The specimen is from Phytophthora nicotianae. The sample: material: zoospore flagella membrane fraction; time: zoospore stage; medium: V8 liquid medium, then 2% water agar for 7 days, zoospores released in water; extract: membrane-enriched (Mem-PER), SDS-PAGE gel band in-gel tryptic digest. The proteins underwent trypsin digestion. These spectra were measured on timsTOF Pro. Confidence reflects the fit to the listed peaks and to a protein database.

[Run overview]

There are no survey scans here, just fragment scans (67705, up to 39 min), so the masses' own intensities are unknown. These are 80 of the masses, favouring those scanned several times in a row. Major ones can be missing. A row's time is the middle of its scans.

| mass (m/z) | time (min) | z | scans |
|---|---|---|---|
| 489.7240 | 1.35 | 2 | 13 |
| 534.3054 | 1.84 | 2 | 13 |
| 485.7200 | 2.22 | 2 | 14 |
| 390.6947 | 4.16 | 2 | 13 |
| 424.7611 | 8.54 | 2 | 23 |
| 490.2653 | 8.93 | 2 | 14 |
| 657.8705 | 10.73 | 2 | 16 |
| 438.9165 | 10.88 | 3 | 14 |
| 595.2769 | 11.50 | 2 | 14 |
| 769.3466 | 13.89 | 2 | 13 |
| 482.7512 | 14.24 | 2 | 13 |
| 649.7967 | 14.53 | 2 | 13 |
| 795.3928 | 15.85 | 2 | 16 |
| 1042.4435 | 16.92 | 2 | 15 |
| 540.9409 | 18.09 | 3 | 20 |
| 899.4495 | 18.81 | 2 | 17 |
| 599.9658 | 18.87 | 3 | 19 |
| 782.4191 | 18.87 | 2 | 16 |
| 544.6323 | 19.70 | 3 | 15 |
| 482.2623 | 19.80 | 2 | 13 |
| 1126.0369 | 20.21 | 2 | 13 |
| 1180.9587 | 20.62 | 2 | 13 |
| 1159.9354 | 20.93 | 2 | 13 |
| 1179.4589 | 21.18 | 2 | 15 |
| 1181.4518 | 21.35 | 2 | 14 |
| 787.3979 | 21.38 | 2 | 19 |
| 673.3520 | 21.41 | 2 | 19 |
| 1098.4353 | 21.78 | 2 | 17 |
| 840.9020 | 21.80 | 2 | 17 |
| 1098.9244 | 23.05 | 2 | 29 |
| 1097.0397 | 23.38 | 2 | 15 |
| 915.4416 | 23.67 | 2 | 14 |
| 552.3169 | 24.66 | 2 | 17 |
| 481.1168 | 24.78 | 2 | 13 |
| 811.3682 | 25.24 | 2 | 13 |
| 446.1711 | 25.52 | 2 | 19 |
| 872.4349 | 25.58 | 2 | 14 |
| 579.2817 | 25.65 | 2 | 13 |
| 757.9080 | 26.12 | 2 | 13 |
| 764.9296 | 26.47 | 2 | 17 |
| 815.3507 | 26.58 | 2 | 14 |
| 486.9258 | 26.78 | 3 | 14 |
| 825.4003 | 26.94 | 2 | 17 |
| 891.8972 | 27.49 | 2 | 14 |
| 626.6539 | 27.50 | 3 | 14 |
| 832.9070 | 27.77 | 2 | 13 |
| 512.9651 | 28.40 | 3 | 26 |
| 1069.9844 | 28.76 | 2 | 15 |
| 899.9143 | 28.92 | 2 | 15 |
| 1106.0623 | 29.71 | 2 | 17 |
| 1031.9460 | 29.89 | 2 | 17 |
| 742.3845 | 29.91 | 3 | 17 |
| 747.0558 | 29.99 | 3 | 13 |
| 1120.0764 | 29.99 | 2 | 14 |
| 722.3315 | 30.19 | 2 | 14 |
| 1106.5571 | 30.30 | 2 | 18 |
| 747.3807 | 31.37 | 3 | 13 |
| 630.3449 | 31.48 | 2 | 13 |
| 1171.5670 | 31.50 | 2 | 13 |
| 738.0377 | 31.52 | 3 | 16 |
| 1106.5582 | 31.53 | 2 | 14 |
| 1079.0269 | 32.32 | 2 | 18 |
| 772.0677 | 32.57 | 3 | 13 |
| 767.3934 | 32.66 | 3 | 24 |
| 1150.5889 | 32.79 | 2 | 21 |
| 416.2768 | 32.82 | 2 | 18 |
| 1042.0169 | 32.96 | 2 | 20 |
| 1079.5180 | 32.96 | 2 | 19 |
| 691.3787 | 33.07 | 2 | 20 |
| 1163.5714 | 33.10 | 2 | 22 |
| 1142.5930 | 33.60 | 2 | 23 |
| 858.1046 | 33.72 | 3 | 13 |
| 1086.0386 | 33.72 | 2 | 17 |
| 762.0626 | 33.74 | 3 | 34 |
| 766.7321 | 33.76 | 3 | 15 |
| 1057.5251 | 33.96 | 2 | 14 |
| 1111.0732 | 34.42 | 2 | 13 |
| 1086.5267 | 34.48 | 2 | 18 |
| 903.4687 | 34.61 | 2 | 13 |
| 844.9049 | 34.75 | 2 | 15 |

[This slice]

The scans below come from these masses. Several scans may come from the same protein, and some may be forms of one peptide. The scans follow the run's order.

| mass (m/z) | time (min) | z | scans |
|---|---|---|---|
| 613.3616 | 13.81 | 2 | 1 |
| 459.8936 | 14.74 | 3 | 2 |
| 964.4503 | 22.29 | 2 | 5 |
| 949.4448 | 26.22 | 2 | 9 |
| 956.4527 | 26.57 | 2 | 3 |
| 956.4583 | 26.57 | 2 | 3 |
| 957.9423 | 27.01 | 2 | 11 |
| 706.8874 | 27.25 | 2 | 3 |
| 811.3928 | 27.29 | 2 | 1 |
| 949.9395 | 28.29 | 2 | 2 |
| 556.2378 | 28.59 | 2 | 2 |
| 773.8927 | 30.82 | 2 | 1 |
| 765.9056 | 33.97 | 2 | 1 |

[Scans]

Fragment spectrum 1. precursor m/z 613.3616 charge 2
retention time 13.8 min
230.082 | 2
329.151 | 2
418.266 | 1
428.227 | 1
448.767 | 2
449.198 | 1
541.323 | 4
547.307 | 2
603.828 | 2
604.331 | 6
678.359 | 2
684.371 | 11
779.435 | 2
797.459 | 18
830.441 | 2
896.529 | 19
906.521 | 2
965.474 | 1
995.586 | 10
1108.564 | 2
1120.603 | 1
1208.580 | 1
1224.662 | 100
Putative peptide: unidentified

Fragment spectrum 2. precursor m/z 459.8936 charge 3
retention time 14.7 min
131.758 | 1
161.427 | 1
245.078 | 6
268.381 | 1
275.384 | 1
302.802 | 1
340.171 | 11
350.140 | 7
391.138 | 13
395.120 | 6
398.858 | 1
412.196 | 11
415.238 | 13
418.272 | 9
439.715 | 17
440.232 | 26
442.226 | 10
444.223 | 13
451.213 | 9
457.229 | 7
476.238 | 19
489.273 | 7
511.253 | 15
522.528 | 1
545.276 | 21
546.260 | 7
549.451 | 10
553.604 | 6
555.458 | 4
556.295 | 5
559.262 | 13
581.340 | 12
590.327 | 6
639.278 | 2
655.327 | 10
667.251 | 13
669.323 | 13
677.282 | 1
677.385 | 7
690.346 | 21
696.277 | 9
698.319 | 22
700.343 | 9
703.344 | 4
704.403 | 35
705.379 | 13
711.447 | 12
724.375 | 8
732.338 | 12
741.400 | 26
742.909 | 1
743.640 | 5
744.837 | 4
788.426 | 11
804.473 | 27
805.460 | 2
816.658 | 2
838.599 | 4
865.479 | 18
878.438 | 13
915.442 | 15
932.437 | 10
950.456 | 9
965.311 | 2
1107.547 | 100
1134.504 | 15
Putative peptide: not identified

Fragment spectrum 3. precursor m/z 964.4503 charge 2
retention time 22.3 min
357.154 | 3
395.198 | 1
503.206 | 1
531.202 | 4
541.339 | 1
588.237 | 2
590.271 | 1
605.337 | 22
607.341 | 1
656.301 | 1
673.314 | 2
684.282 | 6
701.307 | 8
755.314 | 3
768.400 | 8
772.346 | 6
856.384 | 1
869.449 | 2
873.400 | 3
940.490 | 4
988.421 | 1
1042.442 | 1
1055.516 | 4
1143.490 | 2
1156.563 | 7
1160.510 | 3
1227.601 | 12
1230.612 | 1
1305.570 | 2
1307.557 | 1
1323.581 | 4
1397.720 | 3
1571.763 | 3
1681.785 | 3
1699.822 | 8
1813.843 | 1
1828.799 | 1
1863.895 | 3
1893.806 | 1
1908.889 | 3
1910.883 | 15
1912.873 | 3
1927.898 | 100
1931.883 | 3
Putative peptide: NNQC[+71.0371]GIATDATYPIM[+15.9949]TK
Estimated probability: 0.90
Not ruled out: none
Annotated peaks:
395.198: y3
605.337: y5
768.400: y6
869.449: y7
940.490: y8
1055.516: y9
1156.563: y10
1227.601: y11
1397.720: y13
1571.763: y14
1699.822: y15
1813.843: y16
357.154: b3
531.202: b4
701.307: b6
772.346: b7
873.400: b8
988.421: b9
1160.510: b11
1323.581: b12
541.339: y5-CH4SO
684.282: b6-NH3
755.314: b7-NH3
1042.442: b10-NH3
1143.490: b11-NH3
1305.570: b12-H2O
503.206: a4
673.314: a6
1927.898: precursor

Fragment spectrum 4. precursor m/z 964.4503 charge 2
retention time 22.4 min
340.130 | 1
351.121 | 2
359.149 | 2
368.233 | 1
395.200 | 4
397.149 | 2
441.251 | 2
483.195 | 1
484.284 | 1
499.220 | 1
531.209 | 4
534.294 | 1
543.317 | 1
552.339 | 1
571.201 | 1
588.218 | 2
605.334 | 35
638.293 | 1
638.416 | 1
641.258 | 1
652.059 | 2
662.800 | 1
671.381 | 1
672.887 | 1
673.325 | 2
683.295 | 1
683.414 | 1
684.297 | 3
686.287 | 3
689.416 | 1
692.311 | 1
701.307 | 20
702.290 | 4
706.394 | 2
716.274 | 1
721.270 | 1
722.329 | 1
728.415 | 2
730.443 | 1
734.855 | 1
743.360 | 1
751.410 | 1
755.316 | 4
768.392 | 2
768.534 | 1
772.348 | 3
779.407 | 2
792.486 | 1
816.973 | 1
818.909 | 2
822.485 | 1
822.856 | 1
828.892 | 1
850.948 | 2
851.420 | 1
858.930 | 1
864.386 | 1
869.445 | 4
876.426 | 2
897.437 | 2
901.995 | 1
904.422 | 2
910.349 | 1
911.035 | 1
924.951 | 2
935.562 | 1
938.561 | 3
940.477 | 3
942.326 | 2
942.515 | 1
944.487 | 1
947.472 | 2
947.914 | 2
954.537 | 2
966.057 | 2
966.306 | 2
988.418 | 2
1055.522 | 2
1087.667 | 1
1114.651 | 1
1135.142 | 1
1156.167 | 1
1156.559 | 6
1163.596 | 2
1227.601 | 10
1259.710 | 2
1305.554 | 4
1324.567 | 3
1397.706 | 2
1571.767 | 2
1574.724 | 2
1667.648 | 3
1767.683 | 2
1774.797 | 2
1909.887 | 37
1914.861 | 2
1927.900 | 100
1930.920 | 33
The same precursor as scan 3 and at about the same time. Recurring here: scan 3's y6, y7, y8, y9, y10, y11, y13 and y14.
Putative peptide: NNQC[+71.0371]GIATDATYPIM[+15.9949]TK
Estimated probability: 0.90
Not ruled out: none
Annotated peaks:
395.200: y3
605.334: y5
768.392: y6
869.445: y7
940.477: y8
1055.522: y9
1156.559: y10
1227.601: y11
1397.706: y13
1571.767: y14
588.218: b5
701.307: b6
772.348: b7
988.418: b9
851.420: y7-H2O
1163.596: y11-CH4SO
340.130: b3-NH3
571.201: b5-NH3
683.295: b6-H2O
755.316: b7-NH3
1305.554: b12-H2O
1927.900: precursor

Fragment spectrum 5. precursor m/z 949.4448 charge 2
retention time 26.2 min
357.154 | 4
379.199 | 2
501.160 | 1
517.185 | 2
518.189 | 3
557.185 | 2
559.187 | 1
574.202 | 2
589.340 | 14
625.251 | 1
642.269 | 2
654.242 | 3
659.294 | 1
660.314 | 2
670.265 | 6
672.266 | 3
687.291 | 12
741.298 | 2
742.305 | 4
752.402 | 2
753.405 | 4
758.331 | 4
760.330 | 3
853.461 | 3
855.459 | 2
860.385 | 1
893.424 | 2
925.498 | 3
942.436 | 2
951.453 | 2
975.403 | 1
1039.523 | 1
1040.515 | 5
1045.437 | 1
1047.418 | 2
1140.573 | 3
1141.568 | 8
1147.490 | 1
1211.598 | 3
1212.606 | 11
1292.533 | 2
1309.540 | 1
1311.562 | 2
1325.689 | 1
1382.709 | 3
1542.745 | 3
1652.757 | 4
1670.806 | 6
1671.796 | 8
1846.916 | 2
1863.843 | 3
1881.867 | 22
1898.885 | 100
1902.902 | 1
Putative peptide: NNQC[+57.0215]GIATDATYPIMTK
Estimated probability: 0.99
Not ruled out: none
Annotated peaks:
379.199: y3
589.340: y5
752.402: y6
853.461: y7
1039.523: y9
1140.573: y10
1211.598: y11
357.154: b3
517.185: b4
574.202: b5
687.291: b6
758.331: b7
1045.437: b10
1309.540: b12
1652.757: y15-NH3
557.185: b5-NH3
670.265: b6-NH3
741.298: b7-NH3
1292.533: b12-NH3
659.294: a6

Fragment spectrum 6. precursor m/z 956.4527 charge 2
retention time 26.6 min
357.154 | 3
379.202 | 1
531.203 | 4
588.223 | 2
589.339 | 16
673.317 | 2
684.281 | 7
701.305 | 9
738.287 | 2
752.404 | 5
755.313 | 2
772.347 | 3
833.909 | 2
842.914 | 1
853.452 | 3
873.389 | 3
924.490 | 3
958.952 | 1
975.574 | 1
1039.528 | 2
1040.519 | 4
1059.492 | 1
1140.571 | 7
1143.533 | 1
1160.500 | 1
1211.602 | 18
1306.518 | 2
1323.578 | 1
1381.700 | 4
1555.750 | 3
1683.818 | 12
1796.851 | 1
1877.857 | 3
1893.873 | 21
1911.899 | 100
Compared with scan 5, the neutral mass is about 14.02 Da heavier. The peaks in common include scan 5's b3, y3, y5, y6, y7, y9, y10 and y11. Shifted by that mass: that scan's b4 to 531.203, b5 to 588.223, b6 to 701.305, b7 to 772.347, b12 to 1323.578.
Putative peptide: NNQC[+71.0371]GIATDATYPIMTK
Estimated probability: 0.90
Not ruled out: none
Annotated peaks:
379.202: y3
589.339: y5
752.404: y6
853.452: y7
924.490: y8
1039.528: y9
1140.571: y10
1211.602: y11
1381.700: y13
1555.750: y14
1683.818: y15
357.154: b3
531.203: b4
588.223: b5
701.305: b6
772.347: b7
873.389: b8
1160.500: b11
1323.578: b12
833.909: y15-NH3²⁺
684.281: b6-NH3
755.313: b7-NH3
1911.899: precursor

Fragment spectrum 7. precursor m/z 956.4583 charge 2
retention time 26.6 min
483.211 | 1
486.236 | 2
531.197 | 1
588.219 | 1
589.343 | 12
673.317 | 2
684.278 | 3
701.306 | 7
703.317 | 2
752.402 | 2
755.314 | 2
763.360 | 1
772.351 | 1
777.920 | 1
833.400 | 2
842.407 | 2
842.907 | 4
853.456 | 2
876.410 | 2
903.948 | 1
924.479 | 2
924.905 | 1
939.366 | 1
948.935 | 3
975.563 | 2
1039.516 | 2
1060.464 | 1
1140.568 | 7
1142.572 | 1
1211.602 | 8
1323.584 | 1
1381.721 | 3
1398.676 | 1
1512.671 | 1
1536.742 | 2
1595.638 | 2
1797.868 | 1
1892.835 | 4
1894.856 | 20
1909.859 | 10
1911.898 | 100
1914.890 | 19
The same precursor as scan 6 and at about the same time. Recurring here: scan 6's y5, y6, y7, y8, y9, y10, y11 and y13.
Putative peptide: NNQC[+71.0371]GIATDATYPIMTK
Estimated probability: 0.75
Not ruled out: anything else, 0.25
Annotated peaks:
589.343: y5
752.402: y6
853.456: y7
924.479: y8
1039.516: y9
1140.568: y10
1211.602: y11
1381.721: y13
842.407: y15²⁺
1797.868: y16
531.197: b4
588.219: b5
701.306: b6
772.351: b7
1323.584: b12
833.400: y15-H2O²⁺
684.278: b6-NH3
755.314: b7-NH3
1911.898: precursor
842.907: y15²⁺+i

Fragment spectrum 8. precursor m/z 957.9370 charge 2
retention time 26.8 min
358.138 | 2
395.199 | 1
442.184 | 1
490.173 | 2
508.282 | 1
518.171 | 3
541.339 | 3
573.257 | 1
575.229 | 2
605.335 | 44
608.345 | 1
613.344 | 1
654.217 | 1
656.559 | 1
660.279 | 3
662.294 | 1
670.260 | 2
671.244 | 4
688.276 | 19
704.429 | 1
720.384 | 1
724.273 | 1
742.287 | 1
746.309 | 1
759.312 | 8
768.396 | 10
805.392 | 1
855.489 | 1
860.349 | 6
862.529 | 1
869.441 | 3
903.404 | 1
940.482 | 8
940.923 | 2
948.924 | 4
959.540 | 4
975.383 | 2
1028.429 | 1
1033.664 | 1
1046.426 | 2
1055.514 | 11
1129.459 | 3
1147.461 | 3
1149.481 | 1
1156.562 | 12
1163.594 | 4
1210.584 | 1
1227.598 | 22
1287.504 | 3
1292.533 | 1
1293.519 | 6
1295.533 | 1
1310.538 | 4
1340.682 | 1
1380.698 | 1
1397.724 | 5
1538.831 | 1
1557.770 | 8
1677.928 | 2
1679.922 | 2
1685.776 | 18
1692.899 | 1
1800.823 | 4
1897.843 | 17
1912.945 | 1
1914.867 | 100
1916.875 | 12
Relative to scan 3, this peptide measures about 13.03 Da lighter. Recurring here: scan 3's y3, y5, y6, y7, y8, y9, y10 and y11. Moved by the same mass: scan 3's b4 to 518.171, b6 to 688.276, b7 to 759.312, b9 to 975.383, b11 to 1147.461.
Putative peptide: NN[+0.9840]QC[+57.0215]GIATDATYPIM[+15.9949]TK
Estimated probability: 0.60
Not ruled out: NNQ[+0.9840]C[+57.0215]GIATDATYPIM[+15.9949]TK, 0.25; N[+0.9840]NQC[+57.0215]GIATDATYPIM[+15.9949]TK, 0.10
Localization is not certain.
Annotated peaks under the best match:
395.199: y3
508.282: y4
605.335: y5
768.396: y6
869.441: y7
940.482: y8
1055.514: y9
1156.562: y10
1227.598: y11
1340.682: y12
1685.776: y15
1800.823: y16
358.138: b3
518.171: b4
688.276: b6
759.312: b7
975.383: b9
1046.426: b10
1147.461: b11
1310.538: b12
541.339: y5-CH4SO
1163.594: y11-CH4SO
1210.584: y11-NH3
670.260: b6-H2O
671.244: b6-NH3
742.287: b7-NH3
1129.459: b11-H2O
1292.533: b12-H2O
1293.519: b12-NH3
490.173: a4
660.279: a6
948.924: precursor-H2O²⁺
1914.867: precursor

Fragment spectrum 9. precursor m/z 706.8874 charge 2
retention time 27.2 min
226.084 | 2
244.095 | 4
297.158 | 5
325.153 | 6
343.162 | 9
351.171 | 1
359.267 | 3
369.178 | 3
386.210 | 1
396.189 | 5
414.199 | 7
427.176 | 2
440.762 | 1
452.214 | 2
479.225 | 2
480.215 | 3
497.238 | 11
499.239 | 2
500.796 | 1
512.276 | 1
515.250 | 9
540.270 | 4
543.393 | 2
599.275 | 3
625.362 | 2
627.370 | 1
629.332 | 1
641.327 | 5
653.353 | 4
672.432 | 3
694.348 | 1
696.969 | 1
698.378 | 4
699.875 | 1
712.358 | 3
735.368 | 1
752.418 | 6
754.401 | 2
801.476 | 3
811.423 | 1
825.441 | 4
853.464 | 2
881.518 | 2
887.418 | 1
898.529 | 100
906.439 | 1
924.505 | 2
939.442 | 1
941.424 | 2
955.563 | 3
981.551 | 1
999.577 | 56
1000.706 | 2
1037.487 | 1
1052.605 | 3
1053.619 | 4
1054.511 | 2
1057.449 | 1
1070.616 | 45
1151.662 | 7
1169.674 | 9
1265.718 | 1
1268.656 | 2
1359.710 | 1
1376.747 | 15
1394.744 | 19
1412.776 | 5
Putative peptide: AVENTPASRQAIR
Estimated probability: 0.35
Not ruled out: anything else, 0.65
Annotated peaks:
801.476: y7
898.529: y8
999.577: y9
414.199: b4
515.250: b5
440.762: y8-H2O²⁺
396.189: b4-H2O
497.238: b5-H2O
698.378: precursor-NH3²⁺
1412.776: precursor
226.084: int EN-H2O
244.095: int EN
325.153: int VEN-H2O
343.162: int VEN

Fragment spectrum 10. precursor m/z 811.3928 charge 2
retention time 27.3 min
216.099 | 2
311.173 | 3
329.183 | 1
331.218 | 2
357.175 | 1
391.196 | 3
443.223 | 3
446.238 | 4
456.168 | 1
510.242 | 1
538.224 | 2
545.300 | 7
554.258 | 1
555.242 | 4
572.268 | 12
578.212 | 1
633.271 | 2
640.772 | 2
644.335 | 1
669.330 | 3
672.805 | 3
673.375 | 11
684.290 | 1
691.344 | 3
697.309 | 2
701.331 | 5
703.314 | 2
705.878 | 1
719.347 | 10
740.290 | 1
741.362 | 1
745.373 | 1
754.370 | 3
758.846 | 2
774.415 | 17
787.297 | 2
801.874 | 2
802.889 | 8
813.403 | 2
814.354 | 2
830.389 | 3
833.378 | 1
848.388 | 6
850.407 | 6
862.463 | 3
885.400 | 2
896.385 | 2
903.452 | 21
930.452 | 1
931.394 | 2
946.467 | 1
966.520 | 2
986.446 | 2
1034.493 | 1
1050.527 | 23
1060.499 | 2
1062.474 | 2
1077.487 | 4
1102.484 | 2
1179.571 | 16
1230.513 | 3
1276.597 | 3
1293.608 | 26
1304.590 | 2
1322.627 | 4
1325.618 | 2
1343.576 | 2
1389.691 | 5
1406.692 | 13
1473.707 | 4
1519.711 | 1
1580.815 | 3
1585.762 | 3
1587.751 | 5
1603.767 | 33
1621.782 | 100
Putative peptide: NTINEFETQVDGVR
Estimated probability: 0.99
Not ruled out: none
Annotated peaks:
446.238: y4
545.300: y5
673.375: y6
774.415: y7
903.452: y8
1050.527: y9
1179.571: y10
1293.608: y11
1406.692: y12
754.370: y13²⁺
216.099: b2
329.183: b3
443.223: b4
572.268: b5
719.347: b6
848.388: b7
1077.487: b9
1276.597: y11-NH3
1389.691: y12-NH3
745.373: y13-H2O²⁺
311.173: b3-H2O
554.258: b5-H2O
555.242: b5-NH3
701.331: b6-H2O
691.344: a6
802.889: precursor-NH3²⁺
1621.782: precursor
357.175: int INE
Probably co-isolated: NYIEDTTDPDFYK, 2+, precursor 810.86. Ions: b3 391.196, y5 669.330, y7 885.400, y8 986.446, y10 1230.513

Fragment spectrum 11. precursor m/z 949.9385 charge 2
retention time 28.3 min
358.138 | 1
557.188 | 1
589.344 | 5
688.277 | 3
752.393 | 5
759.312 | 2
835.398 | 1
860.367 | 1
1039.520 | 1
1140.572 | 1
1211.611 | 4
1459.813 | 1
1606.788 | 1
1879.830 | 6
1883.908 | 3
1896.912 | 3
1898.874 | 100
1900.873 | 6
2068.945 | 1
Putative peptide: N[+0.9840]NQC[+57.0215]GIATDATYPIMTK
Estimated probability: 0.45
Not ruled out: NN[+0.9840]QC[+57.0215]GIATDATYPIMTK, 0.35; NNQ[+0.9840]C[+57.0215]GIATDATYPIMTK, 0.10
Localization is not certain.
Annotated peaks under the best match:
589.344: y5
752.393: y6
1039.520: y9
1140.572: y10
1211.611: y11
835.398: y15²⁺
358.138: b3
688.277: b6
759.312: b7
860.367: b8
557.188: b5-H2O
1898.874: precursor

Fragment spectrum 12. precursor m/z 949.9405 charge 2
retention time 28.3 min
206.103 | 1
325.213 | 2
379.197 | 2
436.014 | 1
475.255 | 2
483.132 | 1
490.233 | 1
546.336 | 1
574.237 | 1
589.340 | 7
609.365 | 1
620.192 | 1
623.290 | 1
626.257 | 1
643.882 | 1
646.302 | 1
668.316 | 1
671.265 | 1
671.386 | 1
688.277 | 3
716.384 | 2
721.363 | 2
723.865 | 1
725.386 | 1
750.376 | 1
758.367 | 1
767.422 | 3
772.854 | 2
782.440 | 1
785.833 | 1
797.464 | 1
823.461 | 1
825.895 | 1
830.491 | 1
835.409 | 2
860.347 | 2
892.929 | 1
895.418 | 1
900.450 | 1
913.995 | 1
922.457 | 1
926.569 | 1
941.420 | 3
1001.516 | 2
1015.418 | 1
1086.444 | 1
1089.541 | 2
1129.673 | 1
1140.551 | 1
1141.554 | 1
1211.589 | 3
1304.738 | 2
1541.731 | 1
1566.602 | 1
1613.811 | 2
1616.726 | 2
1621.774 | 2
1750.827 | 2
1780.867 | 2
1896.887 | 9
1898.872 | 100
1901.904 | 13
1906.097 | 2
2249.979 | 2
Putative peptide: NN[+0.9840]QC[+57.0215]GIATDATYPIMTK
Estimated probability: 0.35
Not ruled out: N[+0.9840]NQC[+57.0215]GIATDATYPIMTK, 0.35; anything else, 0.30
Localization is not certain.
Annotated peaks under the best match:
379.197: y3
589.340: y5
1140.551: y10
1211.589: y11
1541.731: y14
835.409: y15²⁺
892.929: y16²⁺
688.277: b6
860.347: b8
475.255: y4-NH3
941.420: precursor-NH3²⁺
1141.554: y10+i

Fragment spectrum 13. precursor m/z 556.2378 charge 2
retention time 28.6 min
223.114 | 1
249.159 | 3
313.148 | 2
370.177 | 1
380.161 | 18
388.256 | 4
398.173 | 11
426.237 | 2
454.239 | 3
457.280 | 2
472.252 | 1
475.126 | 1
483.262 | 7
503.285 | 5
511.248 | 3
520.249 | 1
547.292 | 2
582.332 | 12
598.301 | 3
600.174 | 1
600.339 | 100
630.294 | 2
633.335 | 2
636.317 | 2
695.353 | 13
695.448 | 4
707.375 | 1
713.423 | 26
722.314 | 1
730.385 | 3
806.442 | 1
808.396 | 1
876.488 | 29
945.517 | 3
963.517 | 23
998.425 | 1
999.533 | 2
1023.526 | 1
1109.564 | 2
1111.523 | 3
Putative peptide: DDDAPFEFR
Estimated probability: 0.90
Not ruled out: none
Annotated peaks:
598.301: y4
695.353: y5

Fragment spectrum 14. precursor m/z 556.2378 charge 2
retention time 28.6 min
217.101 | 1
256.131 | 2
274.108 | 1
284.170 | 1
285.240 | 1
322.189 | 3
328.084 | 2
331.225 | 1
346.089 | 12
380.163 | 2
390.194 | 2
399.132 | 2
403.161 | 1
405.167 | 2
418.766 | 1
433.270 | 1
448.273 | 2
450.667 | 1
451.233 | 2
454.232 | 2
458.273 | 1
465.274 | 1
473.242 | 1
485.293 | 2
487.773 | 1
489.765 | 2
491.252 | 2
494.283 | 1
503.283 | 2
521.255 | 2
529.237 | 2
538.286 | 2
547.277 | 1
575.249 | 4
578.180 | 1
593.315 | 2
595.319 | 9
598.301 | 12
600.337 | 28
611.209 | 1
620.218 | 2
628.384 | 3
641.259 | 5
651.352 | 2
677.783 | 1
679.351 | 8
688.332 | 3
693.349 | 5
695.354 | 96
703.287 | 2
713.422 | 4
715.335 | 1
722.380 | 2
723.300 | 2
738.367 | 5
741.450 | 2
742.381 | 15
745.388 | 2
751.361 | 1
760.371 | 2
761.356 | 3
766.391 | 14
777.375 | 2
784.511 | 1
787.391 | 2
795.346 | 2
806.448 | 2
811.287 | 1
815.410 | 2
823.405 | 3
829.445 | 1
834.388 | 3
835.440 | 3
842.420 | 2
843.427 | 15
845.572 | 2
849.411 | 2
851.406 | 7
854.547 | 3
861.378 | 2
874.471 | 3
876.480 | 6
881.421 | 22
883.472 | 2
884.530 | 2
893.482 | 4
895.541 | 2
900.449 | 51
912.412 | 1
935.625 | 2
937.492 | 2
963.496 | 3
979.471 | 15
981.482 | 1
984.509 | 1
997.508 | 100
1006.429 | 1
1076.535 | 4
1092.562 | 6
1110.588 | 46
Putative peptide: DDDAPFEFR
Estimated probability: 0.99
Not ruled out: none
Annotated peaks:
322.189: y2
451.233: y3
598.301: y4
695.354: y5
766.391: y6
881.421: y7
346.089: b3

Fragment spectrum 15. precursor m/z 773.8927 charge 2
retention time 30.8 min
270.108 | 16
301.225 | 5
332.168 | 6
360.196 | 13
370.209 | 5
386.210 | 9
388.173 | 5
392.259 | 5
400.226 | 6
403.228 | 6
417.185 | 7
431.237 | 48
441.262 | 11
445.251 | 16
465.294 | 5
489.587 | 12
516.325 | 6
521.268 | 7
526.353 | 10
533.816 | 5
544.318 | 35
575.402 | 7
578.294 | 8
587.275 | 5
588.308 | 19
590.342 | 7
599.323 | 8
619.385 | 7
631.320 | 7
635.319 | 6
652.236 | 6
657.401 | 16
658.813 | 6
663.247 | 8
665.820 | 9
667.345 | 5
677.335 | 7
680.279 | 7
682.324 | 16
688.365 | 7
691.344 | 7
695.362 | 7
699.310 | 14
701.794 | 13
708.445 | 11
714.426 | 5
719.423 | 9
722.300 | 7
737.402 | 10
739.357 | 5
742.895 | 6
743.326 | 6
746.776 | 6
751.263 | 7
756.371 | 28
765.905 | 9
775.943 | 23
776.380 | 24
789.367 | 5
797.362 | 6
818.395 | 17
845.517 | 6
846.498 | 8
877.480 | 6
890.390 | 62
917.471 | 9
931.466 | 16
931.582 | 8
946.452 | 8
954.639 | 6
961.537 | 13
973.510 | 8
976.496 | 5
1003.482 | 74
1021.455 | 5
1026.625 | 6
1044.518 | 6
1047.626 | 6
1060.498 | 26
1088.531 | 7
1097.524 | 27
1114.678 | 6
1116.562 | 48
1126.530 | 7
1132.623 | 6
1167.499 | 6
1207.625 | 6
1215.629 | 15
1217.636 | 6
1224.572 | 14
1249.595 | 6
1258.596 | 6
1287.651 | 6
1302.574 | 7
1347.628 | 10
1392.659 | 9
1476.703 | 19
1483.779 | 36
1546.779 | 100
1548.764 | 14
Putative peptide: ALM[+15.9949]VLLDNEEDLR
Estimated probability: 0.90
Not ruled out: none
Annotated peaks:
403.228: y3
890.390: y7
1003.482: y8
1116.562: y9
1215.629: y10
332.168: b3
431.237: b4
544.318: b5
657.401: b6
386.210: y3-NH3
599.323: y10-H2O²⁺
1126.530: b10-H2O
516.325: a5
1546.779: precursor
360.196: int LM[+15.9949]V

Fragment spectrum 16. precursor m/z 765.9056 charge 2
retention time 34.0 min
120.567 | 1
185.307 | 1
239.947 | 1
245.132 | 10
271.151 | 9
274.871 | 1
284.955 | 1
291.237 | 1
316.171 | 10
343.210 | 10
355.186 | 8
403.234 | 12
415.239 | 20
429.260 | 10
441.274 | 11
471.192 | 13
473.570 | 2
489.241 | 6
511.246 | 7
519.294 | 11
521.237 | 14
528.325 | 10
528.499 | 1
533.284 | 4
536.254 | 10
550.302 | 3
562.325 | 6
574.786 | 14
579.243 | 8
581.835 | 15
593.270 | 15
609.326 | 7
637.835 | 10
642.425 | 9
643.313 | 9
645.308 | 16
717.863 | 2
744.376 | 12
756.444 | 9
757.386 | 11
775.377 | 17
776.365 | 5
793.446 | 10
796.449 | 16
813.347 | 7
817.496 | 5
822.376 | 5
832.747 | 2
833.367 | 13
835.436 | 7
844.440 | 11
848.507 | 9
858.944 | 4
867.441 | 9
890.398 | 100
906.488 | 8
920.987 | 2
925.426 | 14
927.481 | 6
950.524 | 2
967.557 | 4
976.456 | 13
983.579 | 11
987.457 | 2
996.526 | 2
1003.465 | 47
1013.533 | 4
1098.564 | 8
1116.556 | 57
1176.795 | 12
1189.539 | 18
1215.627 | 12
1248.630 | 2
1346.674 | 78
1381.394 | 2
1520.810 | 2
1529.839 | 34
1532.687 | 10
Against scan 15, this peptide measures about 15.97 Da lighter. Recurring here: that scan's y3, y7, y8, y9 and y10.
Putative peptide: ALMVLLDNEEDLR
Estimated probability: 0.90
Not ruled out: none
Annotated peaks:
403.234: y3
775.377: y6
890.398: y7
1003.465: y8
1116.556: y9
1215.627: y10
1346.674: y11
316.171: b3
415.239: b4
528.325: b5
756.444: b7
643.313: y5-H2O
1098.564: y9-H2O
757.386: precursor-NH3²⁺
245.132: int LM
441.274: int VLLD

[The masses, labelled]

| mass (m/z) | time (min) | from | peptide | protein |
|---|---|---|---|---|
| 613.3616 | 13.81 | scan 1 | not assigned | - |
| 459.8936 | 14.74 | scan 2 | not assigned | - |
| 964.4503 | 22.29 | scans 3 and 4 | NNQC[+71.0371]GIATDATYPIM[+15.9949]TK | Cathepsin cysteine protease (A0A0W8BVF0) |
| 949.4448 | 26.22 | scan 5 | NNQC[+57.0215]GIATDATYPIMTK | Cathepsin cysteine protease (A0A0W8BVF0) |
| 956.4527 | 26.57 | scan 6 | NNQC[+71.0371]GIATDATYPIMTK | Cathepsin cysteine protease (A0A0W8BVF0) |
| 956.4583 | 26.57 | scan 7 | NNQC[+71.0371]GIATDATYPIMTK (uncertain) | Cathepsin cysteine protease (A0A0W8BVF0), if the peptide is right |
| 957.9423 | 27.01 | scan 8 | NN[+0.9840]QC[+57.0215]GIATDATYPIM[+15.9949]TK (site uncertain) | Cathepsin cysteine protease (A0A0W8BVF0) |
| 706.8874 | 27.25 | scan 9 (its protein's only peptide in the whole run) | AVENTPASRQAIR (only a guess) | Uncharacterized protein (W2FY81), if the peptide is right (rests on one peptide) |
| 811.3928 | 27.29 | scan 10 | NTINEFETQVDGVR | Magnesium transporter (W2NLT3) |
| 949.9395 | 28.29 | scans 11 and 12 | N[+0.9840]NQC[+57.0215]GIATDATYPIMTK (site uncertain) | Cathepsin cysteine protease (A0A0W8BVF0) |
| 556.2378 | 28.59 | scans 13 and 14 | DDDAPFEFR | Magnesium transporter (W2NLT3) |
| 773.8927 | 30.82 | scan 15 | ALM[+15.9949]VLLDNEEDLR | Magnesium transporter (W2NLT3) |
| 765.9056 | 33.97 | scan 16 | ALMVLLDNEEDLR | Magnesium transporter (W2NLT3) |

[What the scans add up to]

- Scans 10, 13, 14, 15 and 16: 3 peptides of Magnesium transporter (L914_06210, W2NLT3). These scans cover residues 235-243, 292-305 and 307-319 of its 456 residues.